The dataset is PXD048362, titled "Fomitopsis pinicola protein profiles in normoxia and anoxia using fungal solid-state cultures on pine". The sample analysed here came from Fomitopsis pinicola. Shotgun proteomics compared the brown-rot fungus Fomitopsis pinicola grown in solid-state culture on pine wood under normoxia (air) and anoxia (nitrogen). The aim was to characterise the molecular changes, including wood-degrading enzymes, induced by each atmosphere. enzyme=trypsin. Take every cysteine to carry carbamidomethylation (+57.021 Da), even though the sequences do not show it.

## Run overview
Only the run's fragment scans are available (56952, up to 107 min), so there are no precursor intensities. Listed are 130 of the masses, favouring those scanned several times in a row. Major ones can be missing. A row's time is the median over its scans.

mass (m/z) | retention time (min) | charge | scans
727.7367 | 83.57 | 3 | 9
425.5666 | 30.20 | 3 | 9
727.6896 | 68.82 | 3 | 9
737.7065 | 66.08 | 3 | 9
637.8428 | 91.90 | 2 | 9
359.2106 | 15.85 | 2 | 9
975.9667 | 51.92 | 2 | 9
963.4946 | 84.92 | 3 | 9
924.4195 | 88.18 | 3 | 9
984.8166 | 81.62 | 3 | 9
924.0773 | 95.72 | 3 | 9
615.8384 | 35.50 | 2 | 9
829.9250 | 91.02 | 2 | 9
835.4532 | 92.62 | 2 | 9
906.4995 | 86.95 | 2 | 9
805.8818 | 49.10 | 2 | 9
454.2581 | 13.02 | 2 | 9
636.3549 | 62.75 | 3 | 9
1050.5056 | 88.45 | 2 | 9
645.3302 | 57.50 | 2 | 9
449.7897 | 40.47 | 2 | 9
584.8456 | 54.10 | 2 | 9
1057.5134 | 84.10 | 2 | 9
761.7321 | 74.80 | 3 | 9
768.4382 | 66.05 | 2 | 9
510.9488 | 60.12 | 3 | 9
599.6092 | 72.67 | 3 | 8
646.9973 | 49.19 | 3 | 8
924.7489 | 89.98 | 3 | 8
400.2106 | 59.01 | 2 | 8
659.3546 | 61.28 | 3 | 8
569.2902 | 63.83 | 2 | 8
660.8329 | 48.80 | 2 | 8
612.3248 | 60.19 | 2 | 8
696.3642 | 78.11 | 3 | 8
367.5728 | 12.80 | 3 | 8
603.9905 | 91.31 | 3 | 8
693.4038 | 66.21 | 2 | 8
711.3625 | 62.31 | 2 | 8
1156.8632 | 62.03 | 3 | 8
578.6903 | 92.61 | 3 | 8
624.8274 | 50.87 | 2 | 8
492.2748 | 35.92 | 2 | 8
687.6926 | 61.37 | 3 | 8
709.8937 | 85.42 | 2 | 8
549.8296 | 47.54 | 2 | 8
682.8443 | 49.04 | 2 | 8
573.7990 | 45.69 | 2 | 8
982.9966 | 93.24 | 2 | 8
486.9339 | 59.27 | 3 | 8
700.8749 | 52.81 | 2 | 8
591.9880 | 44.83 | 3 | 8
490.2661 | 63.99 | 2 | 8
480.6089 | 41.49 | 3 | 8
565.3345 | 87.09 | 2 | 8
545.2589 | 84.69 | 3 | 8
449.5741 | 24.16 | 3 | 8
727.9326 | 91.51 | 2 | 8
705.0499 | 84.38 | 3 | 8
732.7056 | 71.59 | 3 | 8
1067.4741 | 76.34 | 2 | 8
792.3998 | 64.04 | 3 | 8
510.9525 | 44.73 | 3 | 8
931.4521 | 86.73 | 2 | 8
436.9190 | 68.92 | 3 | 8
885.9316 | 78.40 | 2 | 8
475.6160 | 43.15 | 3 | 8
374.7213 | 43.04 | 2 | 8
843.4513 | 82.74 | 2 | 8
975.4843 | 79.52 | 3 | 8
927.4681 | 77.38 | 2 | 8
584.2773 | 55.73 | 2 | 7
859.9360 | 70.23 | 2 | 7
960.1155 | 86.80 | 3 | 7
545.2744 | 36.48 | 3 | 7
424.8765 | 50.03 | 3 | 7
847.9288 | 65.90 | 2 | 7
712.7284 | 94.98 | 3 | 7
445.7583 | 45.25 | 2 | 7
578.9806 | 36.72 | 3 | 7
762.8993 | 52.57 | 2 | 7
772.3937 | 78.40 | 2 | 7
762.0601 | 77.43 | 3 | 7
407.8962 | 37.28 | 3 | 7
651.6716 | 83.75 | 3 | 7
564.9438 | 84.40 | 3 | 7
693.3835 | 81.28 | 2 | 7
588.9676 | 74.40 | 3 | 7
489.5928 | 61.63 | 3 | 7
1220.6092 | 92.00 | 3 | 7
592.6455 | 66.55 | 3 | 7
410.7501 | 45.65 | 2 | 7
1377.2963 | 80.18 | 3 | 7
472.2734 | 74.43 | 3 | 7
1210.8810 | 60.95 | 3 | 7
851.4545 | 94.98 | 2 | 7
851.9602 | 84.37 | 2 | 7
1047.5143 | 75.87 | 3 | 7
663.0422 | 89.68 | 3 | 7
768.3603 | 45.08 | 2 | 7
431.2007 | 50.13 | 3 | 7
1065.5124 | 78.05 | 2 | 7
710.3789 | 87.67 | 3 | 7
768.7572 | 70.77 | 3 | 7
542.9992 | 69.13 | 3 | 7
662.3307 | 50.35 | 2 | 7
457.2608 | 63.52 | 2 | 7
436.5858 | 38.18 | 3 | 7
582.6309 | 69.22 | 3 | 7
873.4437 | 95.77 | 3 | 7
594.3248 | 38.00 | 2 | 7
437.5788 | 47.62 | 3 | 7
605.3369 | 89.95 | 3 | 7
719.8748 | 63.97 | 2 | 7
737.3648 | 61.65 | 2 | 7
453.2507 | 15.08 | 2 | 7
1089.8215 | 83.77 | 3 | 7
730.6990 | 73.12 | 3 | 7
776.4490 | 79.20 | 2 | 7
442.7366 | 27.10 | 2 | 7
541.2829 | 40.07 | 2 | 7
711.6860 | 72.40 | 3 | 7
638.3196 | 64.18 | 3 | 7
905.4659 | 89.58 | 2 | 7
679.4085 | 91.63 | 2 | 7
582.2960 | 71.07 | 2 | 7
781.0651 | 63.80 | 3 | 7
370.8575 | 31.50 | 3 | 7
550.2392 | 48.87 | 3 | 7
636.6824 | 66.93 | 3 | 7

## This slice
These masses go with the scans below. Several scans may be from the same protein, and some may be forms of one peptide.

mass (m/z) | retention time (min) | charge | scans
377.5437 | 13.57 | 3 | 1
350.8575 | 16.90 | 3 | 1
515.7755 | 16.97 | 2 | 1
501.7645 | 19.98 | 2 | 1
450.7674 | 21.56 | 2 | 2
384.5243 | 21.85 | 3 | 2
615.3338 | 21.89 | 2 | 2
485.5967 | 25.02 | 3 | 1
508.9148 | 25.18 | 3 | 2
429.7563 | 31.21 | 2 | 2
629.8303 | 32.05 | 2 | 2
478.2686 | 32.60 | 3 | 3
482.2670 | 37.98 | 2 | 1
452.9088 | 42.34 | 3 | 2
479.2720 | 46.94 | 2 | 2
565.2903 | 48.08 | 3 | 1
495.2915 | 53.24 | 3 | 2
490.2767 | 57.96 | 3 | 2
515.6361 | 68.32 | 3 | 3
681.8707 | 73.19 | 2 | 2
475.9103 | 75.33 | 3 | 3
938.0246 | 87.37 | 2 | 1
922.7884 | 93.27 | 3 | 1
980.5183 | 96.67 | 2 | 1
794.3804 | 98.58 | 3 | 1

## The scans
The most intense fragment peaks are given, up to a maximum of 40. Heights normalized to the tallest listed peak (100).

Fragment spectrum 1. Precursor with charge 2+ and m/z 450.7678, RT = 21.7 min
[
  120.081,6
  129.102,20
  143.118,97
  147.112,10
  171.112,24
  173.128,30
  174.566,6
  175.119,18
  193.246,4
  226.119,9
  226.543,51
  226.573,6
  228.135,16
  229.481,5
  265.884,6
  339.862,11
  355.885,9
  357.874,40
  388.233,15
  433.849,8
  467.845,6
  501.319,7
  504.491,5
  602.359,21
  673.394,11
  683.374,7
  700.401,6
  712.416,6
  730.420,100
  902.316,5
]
ID: AVGATIVNR
Reliability: 99%
Other possibilities: -
Annotated peaks: 143.118: a2 | 171.112: b2 | 175.119: y1 | 228.135: b3 | 388.233: y3 | 501.319: y4 | 602.359: y5 | 673.394: y6 | 712.416: y7-H2O | 730.420: y7

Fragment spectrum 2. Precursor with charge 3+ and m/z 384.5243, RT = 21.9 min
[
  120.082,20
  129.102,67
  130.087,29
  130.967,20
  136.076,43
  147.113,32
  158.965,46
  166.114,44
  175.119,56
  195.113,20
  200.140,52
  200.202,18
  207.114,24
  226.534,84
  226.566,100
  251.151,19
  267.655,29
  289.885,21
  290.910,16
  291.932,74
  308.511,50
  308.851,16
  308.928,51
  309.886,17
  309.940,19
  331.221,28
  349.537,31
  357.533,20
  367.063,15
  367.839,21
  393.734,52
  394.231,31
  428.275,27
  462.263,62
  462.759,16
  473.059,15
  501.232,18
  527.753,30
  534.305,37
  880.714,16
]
ID: no reliable match

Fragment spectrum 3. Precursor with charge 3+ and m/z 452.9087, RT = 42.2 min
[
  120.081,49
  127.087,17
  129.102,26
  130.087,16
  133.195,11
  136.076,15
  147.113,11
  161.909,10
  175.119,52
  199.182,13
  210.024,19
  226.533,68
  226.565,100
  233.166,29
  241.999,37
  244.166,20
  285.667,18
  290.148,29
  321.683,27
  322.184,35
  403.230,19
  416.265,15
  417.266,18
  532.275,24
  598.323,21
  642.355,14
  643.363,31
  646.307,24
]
ID: GPSKDILNEIDR
Reliability: 99%
Other possibilities: -
Annotated peaks: 127.087: a2 | 175.119: y1 | 290.148: y2 | 403.230: y3 | 532.275: y4 | 598.323: b6 | 646.307: y5

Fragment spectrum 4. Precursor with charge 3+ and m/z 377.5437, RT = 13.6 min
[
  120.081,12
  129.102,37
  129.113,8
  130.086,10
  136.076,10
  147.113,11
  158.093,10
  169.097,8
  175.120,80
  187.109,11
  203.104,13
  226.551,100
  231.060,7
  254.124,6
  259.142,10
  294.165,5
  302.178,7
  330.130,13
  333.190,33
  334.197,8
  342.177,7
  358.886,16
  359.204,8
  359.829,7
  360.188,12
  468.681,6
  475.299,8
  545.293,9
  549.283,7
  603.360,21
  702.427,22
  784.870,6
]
ID: VDDVVQATRK
Reliability: 95%
Other possibilities: -
Annotated peaks: 129.102: y1-H2O | 129.113: immonium R | 130.086: y1-NH3 | 147.113: y1 | 187.109: a2 | 330.130: b3 | 475.299: y4 | 603.360: y5 | 702.427: y6

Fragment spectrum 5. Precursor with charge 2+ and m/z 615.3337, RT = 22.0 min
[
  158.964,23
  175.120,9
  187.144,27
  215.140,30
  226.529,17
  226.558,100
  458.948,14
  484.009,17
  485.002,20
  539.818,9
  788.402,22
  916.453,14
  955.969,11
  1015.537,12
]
ID: TLVQNSGGNAIR
Reliability: 90%
Other possibilities: -
Annotated peaks: 175.120: y1 | 187.144: a2 | 215.140: b2 | 788.402: y8 | 916.453: y9 | 1015.537: y10

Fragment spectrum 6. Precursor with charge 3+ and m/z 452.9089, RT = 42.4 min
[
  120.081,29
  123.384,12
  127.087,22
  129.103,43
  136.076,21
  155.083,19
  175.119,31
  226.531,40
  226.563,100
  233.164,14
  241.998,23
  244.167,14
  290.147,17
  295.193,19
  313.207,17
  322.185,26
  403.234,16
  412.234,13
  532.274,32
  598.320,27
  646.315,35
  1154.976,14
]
The same precursor as scan 3 and at about the same time. Recurring here: scan 3's b6, y1, y2, y3, y4 and y5.
ID: GPSKDILNEIDR
Reliability: 99%
Other possibilities: -
Annotated peaks: 127.087: a2 | 155.083: b2 | 175.119: y1 | 290.147: y2 | 403.234: y3 | 532.274: y4 | 598.320: b6 | 646.315: y5

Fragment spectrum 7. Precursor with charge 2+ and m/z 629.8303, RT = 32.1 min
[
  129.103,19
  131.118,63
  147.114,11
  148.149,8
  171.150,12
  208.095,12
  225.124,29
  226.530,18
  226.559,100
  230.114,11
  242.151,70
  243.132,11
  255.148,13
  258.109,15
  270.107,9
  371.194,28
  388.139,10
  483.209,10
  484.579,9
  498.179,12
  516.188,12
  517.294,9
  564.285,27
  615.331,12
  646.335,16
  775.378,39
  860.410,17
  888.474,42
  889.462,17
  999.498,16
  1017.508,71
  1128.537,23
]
ID: IQEIEEEQIK
Reliability: 99%
Other possibilities: -
Annotated peaks: 129.103: y1-H2O | 147.114: y1 | 225.124: b2-NH3 | 230.114: int. QE-CO | 242.151: b2 | 243.132: int. EI | 258.109: int. QE | 371.194: b3 | 517.294: y4 | 564.285: y9-H2O²⁺ | 646.335: y5 | 775.378: y6 | 888.474: y7 | 999.498: y8-H2O | 1017.508: y8 | 1128.537: y9-NH3

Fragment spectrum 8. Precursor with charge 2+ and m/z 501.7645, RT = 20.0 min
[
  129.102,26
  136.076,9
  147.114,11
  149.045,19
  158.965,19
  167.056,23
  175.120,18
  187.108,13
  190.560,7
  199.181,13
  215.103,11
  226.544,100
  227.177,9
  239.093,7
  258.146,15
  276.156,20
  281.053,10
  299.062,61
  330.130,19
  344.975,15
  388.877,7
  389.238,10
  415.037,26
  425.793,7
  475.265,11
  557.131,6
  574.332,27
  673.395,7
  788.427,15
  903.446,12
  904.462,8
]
Against scan 4, this peptide measures about 128.09 Da lighter. Recurring here: that scan's b3. Moved by the same mass: scan 4's y5 to 475.265 (y4 here), y6 to 574.332 (y5 here).
ID: VDDVVQATR
Reliability: 99%
Other possibilities: -
Annotated peaks: 175.120: y1 | 187.108: a2 | 215.103: b2 | 330.130: b3 | 475.265: y4 | 574.332: y5 | 673.395: y6 | 788.427: y7 | 903.446: y8

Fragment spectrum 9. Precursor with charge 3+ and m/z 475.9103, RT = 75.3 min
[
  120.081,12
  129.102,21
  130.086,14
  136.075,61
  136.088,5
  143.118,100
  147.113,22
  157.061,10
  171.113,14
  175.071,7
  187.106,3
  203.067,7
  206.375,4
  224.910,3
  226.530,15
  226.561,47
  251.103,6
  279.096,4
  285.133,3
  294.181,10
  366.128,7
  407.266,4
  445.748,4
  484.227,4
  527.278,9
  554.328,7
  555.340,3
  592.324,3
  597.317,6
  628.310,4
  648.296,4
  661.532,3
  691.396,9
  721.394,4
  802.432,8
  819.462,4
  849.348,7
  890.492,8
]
ID: GISDYAQHFLFK
Reliability: 50%
Other possibilities: GLSDYAQHFLFK [50%]
Annotated peaks under the best match: 120.081: immonium F | 129.102: y1-H2O | 130.086: y1-NH3 | 136.075: immonium Y | 143.118: a2 | 147.113: y1 | 171.113: b2 | 175.071: int. SD-CO | 203.067: int. SD | 251.103: int. DY-CO | 279.096: int. DY | 285.133: int. HF | 294.181: y2 | 366.128: int. SDY | 407.266: y3 | 445.748: y7²⁺ | 484.227: int. AQHF | 527.278: y8²⁺ | 628.310: y10²⁺ | 691.396: y5 | 802.432: y6-NH3 | 890.492: y7

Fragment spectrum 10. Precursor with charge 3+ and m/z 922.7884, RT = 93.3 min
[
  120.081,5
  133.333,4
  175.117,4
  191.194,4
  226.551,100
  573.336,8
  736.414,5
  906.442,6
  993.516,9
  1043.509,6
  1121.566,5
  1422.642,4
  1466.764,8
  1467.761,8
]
ID: QM(ox)IEVQLDPTEPTFQAWYPTVTR
Reliability: 60%
Other possibilities: -
Annotated peaks: 120.081: immonium F | 175.117: y1 | 573.336: y5 | 993.516: y8 | 1121.566: y9 | 1466.764: y12 | 1467.761: y12+i

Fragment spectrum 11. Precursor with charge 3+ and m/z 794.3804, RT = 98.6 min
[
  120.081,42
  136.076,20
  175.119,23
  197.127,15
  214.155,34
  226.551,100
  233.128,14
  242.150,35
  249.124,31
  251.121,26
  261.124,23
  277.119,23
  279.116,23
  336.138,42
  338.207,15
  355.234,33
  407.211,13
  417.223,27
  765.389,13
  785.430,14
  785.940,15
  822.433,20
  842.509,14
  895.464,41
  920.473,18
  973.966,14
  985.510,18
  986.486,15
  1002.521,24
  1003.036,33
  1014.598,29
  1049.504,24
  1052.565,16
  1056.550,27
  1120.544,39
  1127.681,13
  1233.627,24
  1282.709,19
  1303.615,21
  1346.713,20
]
ID: MFGVPGDFNLGFLDFVEDHPK
Reliability: 60%
Other possibilities: -
Annotated peaks: 120.081: immonium F | 251.121: a2 | 279.116: b2 | 336.138: b3 | 973.966: y17²⁺ | 1303.615: y11

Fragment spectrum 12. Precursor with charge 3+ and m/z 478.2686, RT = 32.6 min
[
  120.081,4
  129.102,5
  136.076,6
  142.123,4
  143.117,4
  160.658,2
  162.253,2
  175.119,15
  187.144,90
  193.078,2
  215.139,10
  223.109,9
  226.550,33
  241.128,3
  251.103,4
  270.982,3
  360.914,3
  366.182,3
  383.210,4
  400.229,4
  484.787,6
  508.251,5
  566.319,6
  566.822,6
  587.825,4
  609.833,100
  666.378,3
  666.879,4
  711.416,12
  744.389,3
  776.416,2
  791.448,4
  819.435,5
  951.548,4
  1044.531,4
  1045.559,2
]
ID: TISYTRPTLPQR
Reliability: 99%
Other possibilities: -
Annotated peaks: 136.076: immonium Y | 175.119: y1 | 187.144: a2 | 215.139: b2 | 223.109: int. SY-CO | 251.103: int. SY | 400.229: y3 | 484.787: y8²⁺ | 508.251: int. SYTR | 566.319: y9²⁺ | 566.822: y9²⁺+i | 609.833: y10²⁺ | 666.378: y11²⁺ | 666.879: y11²⁺+i | 711.416: y6 | 791.448: a7 | 819.435: b7

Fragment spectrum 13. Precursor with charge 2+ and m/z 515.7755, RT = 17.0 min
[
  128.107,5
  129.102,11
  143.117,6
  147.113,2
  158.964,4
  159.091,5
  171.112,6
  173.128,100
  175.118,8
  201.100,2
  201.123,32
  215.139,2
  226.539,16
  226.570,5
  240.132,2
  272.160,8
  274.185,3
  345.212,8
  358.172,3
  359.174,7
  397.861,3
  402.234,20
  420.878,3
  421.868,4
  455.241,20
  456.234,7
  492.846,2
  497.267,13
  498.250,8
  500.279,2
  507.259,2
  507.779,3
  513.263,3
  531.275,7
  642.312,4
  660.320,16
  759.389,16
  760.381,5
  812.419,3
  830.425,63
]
ID: TVAVEEGPTK
Reliability: 99%
Other possibilities: -
Annotated peaks: 129.102: y1-H2O | 143.117: int. VA-CO | 147.113: y1 | 171.112: int. VA | 173.128: a2 | 201.123: b2 | 272.160: b3 | 345.212: y3 | 402.234: y4 | 507.259: parent-NH3²⁺ | 513.263: y5-H2O | 531.275: y5 | 642.312: y6-H2O | 660.320: y6 | 759.389: y7 | 812.419: y8-H2O | 830.425: y8

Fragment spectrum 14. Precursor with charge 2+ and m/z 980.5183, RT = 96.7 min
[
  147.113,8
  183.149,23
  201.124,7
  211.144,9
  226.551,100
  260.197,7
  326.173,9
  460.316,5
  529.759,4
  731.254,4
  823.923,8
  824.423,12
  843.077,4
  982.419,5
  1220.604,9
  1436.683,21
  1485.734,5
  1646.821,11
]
ID: ISIPIDTSDDAQMLSLIK
Reliability: 90%
Other possibilities: -
Annotated peaks: 147.113: y1 | 201.124: b2 | 260.197: y2 | 326.173: int. PID | 460.316: y4 | 823.923: y15²⁺ | 824.423: y15²⁺+i | 1220.604: y11 | 1436.683: y13 | 1646.821: y15

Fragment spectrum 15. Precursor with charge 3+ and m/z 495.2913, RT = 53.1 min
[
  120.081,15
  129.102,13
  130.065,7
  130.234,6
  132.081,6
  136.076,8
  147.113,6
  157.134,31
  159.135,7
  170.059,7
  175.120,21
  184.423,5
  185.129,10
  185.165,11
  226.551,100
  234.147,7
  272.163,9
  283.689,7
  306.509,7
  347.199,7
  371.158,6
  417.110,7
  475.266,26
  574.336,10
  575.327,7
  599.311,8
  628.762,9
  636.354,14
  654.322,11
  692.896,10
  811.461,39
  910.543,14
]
Relative to scan 8, this peptide measures about 481.34 Da heavier. Recurring here: that scan's y1, y4 and y5. Shifted by that mass: scan 8's b3 to 811.461 (b7 here).
ID: VLLRVDDVVQATR
Reliability: 99%
Other possibilities: -
Annotated peaks: 175.120: y1 | 185.165: a2 | 347.199: y3 | 475.266: y4 | 574.336: y5 | 636.354: y11²⁺ | 692.896: y12²⁺ | 811.461: b7 | 910.543: b8

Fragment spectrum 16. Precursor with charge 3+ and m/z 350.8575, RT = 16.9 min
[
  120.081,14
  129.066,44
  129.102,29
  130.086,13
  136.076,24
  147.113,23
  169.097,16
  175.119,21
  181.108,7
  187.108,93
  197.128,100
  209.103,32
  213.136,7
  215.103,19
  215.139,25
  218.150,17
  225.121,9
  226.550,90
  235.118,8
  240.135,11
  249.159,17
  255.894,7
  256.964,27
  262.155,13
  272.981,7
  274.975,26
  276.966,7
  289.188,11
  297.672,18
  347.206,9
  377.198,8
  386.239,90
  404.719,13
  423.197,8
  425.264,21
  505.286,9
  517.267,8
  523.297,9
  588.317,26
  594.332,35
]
ID: EIDVAHPAAK
Reliability: 99%
Other possibilities: -
Annotated peaks: 129.102: y1-H2O | 130.086: y1-NH3 | 147.113: y1 | 215.139: a2 | 218.150: y2 | 225.121: b2-H2O | 240.135: int. PAA | 262.155: y5²⁺ | 289.188: y3 | 297.672: y6²⁺ | 347.206: y7²⁺ | 386.239: y4 | 404.719: y8²⁺ | 423.197: int. DVAH | 523.297: y5 | 594.332: y6

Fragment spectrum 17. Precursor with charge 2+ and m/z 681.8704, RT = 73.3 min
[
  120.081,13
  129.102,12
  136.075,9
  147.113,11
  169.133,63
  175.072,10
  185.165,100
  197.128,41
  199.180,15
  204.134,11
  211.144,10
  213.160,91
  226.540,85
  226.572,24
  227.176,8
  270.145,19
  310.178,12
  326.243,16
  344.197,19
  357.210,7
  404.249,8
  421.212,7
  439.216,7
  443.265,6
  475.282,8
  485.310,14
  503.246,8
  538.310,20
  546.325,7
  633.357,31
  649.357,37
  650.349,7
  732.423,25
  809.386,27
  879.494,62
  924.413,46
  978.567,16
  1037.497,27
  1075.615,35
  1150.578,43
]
ID: IVLLDCPLEYK
Reliability: 99%
Other possibilities: -
Annotated peaks: 129.102: y1-H2O | 136.075: immonium Y | 147.113: y1 | 185.165: a2 | 199.180: int. LL-CO | 211.144: int. PL | 213.160: b2 | 227.176: int. LL | 310.178: y2 | 326.243: b3 | 421.212: y3-H2O | 439.216: y3 | 503.246: int. PLEY | 649.357: y5 | 809.386: y6 | 924.413: y7 | 1037.497: y8 | 1150.578: y9

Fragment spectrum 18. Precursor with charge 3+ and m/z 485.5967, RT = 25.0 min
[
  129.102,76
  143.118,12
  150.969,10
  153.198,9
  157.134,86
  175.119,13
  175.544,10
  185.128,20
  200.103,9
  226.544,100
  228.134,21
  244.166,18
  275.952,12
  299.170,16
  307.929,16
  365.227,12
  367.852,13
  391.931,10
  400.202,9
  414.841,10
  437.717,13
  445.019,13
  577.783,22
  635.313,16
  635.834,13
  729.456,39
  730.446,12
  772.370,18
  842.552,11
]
ID: AIVQAVTHYNNPK
Reliability: 90%
Other possibilities: -
Annotated peaks: 129.102: y1-H2O | 157.134: a2 | 185.128: b2 | 244.166: y2 | 299.170: int. VQA | 577.783: y10-NH3²⁺ | 635.313: y5 | 635.834: y11²⁺ | 772.370: y6

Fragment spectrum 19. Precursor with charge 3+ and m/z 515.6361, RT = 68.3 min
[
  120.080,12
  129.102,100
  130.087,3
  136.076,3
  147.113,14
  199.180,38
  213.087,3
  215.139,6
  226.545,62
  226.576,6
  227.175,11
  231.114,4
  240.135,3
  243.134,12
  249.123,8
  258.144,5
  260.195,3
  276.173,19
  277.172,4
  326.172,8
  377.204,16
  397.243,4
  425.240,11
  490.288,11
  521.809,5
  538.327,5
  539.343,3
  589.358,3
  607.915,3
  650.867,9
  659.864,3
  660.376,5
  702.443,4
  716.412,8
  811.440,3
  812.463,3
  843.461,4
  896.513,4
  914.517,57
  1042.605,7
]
ID: ILEFKPDLVITEK
Reliability: 99%
Other possibilities: -
Annotated peaks: 120.080: immonium F | 129.102: y1-H2O | 130.087: y1-NH3 | 147.113: y1 | 199.180: a2 | 213.087: int. PD | 215.139: int. IT | 227.175: b2 | 243.134: int. LE | 258.144: y2-H2O | 276.173: int. FK | 326.172: int. PDL | 377.204: y3 | 425.240: int. PDLV | 490.288: y4 | 521.809: y9²⁺ | 538.327: int. PDLVI | 589.358: y5 | 650.867: y11-H2O²⁺ | 659.864: y11²⁺ | 702.443: y6 | 716.412: y12²⁺ | 843.461: b7 | 896.513: y8-H2O | 914.517: y8 | 1042.605: y9

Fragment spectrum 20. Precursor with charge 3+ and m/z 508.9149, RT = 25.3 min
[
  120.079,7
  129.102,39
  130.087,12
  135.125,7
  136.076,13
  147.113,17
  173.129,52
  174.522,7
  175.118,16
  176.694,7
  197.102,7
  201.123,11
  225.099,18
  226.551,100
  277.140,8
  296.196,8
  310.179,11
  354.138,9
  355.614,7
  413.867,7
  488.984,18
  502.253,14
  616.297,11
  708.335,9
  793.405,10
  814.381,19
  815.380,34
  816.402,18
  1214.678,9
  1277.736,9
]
ID: no reliable match

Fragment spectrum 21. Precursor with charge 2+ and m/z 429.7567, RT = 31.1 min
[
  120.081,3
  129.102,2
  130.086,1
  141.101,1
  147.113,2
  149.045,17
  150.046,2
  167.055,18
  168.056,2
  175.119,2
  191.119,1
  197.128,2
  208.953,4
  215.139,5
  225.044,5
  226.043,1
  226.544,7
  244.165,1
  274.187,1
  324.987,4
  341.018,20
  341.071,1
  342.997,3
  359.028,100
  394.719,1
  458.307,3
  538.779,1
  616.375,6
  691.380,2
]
ID: EISAAIVR
Reliability: 90%
Other possibilities: -
Annotated peaks: 175.119: y1 | 215.139: a2 | 274.187: y2 | 458.307: y4 | 616.375: y6

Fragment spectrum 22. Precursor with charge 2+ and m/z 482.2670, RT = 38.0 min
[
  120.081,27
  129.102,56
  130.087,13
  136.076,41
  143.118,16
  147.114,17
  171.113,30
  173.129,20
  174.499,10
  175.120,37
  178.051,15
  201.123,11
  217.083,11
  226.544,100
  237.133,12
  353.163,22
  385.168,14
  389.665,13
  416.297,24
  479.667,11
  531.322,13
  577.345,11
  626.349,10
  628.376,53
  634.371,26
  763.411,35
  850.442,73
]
ID: ISEGAAFIR
Reliability: 95%
Other possibilities: -
Annotated peaks: 120.081: immonium F | 173.129: a2 | 175.120: y1 | 201.123: b2 | 577.345: y5 | 634.371: y6 | 763.411: y7 | 850.442: y8

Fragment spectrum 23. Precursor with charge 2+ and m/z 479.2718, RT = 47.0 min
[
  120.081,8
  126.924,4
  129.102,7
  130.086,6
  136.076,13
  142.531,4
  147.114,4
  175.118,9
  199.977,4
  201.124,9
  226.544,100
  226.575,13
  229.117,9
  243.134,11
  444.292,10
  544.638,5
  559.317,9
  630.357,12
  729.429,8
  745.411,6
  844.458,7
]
ID: LDVADAVVR
Reliability: 99%
Other possibilities: -
Annotated peaks: 175.118: y1 | 201.124: a2 | 229.117: b2 | 444.292: y4 | 559.317: y5 | 630.357: y6 | 729.429: y7 | 844.458: y8

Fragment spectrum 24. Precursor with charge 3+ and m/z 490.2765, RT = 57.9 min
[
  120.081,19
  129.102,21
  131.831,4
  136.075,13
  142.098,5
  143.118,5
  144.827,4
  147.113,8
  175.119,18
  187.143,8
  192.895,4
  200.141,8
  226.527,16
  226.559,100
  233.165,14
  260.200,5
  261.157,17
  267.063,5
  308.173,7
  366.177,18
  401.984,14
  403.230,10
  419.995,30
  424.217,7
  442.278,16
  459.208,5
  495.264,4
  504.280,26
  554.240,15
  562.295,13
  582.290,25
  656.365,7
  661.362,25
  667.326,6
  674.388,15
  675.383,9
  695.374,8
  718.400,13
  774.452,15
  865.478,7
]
ID: DIHPVVIISAYNK
Reliability: 99%
Other possibilities: -
Annotated peaks: 129.102: y1-H2O | 136.075: immonium Y | 147.113: y1 | 261.157: y2 | 366.177: b3 | 424.217: y3 | 495.264: y4 | 562.295: b5 | 582.290: y5 | 661.362: b6 | 695.374: y6 | 774.452: b7
Likely interfering peptide: VAHMDIEGLTLDR [z=3] - 175.119: y1 | 308.173: b3 | 403.230: y3 | 504.280: y4 | 554.240: b5 | 667.326: b6 | 674.388: y6

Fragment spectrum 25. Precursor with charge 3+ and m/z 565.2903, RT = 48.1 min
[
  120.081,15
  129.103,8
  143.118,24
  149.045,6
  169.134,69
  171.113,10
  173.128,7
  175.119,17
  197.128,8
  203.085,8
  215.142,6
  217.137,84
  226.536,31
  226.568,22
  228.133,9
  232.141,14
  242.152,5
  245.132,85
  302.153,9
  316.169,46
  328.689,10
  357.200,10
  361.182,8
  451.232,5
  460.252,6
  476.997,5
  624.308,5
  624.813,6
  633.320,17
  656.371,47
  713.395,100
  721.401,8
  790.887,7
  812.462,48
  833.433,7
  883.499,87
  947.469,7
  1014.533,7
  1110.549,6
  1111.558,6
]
ID: ISFVHYNTVTEVER
Reliability: 90%
Other possibilities: -
Annotated peaks: 120.081: immonium F | 173.128: a2 | 175.119: y1 | 624.308: y10²⁺ | 624.813: y10²⁺+i | 633.320: y5 | 790.887: y13²⁺ | 833.433: y7 | 947.469: y8 | 1110.549: y9 | 1111.558: y9+i
Likely interfering peptide: LMAVGPVVEGR [z=2] - 232.141: y2 | 245.132: b2 | 316.169: b3 | 361.182: y3 | 460.252: y4 | 656.371: y6 | 713.395: y7 | 812.462: y8 | 883.499: y9 | 1014.533: y10

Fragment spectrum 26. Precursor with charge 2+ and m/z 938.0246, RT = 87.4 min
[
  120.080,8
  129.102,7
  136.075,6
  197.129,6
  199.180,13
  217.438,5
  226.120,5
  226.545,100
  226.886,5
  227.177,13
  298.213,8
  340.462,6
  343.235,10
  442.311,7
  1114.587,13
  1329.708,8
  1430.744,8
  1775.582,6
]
ID: LIAFTACSNVLGSVVPVK
Reliability: 90%
Other possibilities: -
Annotated peaks: 120.080: immonium F | 129.102: y1-H2O | 199.180: a2 | 227.177: b2 | 298.213: b3 | 343.235: y3 | 442.311: y4 | 1329.708: y13 | 1430.744: y14

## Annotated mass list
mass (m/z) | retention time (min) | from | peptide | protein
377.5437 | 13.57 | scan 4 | VDDVVQATRK | T-complex protein 1 subunit gamma (S8E3P8)
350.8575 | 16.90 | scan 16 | EIDVAHPAAK | T-complex protein 1 subunit gamma (S8E3P8)
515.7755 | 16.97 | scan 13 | TVAVEEGPTK | T-complex protein 1 subunit gamma (S8E3P8)
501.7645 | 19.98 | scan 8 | VDDVVQATR | T-complex protein 1 subunit gamma (S8E3P8)
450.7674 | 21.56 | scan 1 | AVGATIVNR | T-complex protein 1 subunit gamma (S8E3P8)
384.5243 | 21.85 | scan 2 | unlabelled | -
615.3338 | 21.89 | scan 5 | TLVQNSGGNAIR | T-complex protein 1 subunit gamma (S8E3P8)
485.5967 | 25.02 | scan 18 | AIVQAVTHYNNPK | pyridoxal 5'-phosphate synthase (glutamine hydrolyzing) (A0A165Q5B5)
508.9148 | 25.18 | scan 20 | unlabelled | -
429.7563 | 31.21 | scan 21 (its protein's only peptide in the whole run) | EISAAIVR | Carbohydrate esterase family 16 protein (S8FBG1) (rests on one peptide)
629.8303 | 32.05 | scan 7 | IQEIEEEQIK | T-complex protein 1 subunit gamma (S8E3P8)
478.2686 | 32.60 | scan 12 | TISYTRPTLPQR | Uncharacterized protein (S8FR84)
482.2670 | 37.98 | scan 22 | ISEGAAFIR | pyridoxal 5'-phosphate synthase (glutamine hydrolyzing) (A0A165Q5B5)
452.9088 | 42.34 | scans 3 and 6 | GPSKDILNEIDR | T-complex protein 1 subunit gamma (S8E3P8)
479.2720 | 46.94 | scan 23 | LDVADAVVR | Aminotransferase class V domain-containing protein (S8FB42)
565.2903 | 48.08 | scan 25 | ISFVHYNTVTEVER | Aminotransferase class V domain-containing protein (S8FB42)
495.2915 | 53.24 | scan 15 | VLLRVDDVVQATR | T-complex protein 1 subunit gamma (S8E3P8)
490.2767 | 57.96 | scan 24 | DIHPVVIISAYNK | T-complex protein 1 subunit gamma (S8E3P8)
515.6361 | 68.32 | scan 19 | ILEFKPDLVITEK | T-complex protein 1 subunit gamma (S8E3P8)
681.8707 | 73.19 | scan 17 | IVLLDCPLEYK | T-complex protein 1 subunit gamma (S8E3P8)
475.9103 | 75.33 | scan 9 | GISDYAQHFLFK (I or L uncertain) | T-complex protein 1 subunit gamma (S8E3P8)
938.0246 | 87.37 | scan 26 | LIAFTACSNVLGSVVPVK | Aminotransferase class V domain-containing protein (S8FB42)
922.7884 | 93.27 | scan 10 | QM(ox)IEVQLDPTEPTFQAWYPTVTR (uncertain) | Uncharacterized protein (S8FR84), if the peptide is right
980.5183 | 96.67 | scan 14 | ISIPIDTSDDAQMLSLIK | T-complex protein 1 subunit gamma (S8E3P8)
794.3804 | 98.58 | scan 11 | MFGVPGDFNLGFLDFVEDHPK (uncertain) | Pyruvate decarboxylase (A0A165TUK4), if the peptide is right

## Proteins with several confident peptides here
- Scans 1, 3, 4, 5, 6, 7, 8, 9, 13, 14, 15, 16, 17, 19 and 24: 14 peptides of T-complex protein 1 subunit gamma (FOMPIDRAFT_1024271, S8E3P8, Fomitopsis schrenkii). These scans cover residues 71-80, 118-130, 142-159, 184-193, 240-250, 269-278, 284-308, 328-336, 380-391, 452-463 and 516-529 of its 546 residues.
- Scans 18 and 22: 2 peptides of pyridoxal 5'-phosphate synthase (glutamine hydrolyzing) (DAEQUDRAFT_811695, A0A165Q5B5, Daedalea quercina). These scans cover residues 178-186 and 289-301 of its 333 residues.
- Scans 23, 25 and 26: 3 peptides of Aminotransferase class V domain-containing protein (FOMPIDRAFT_1053861, S8FB42, Fomitopsis schrenkii). These scans cover residues 169-186 and 392-414 of its 424 residues.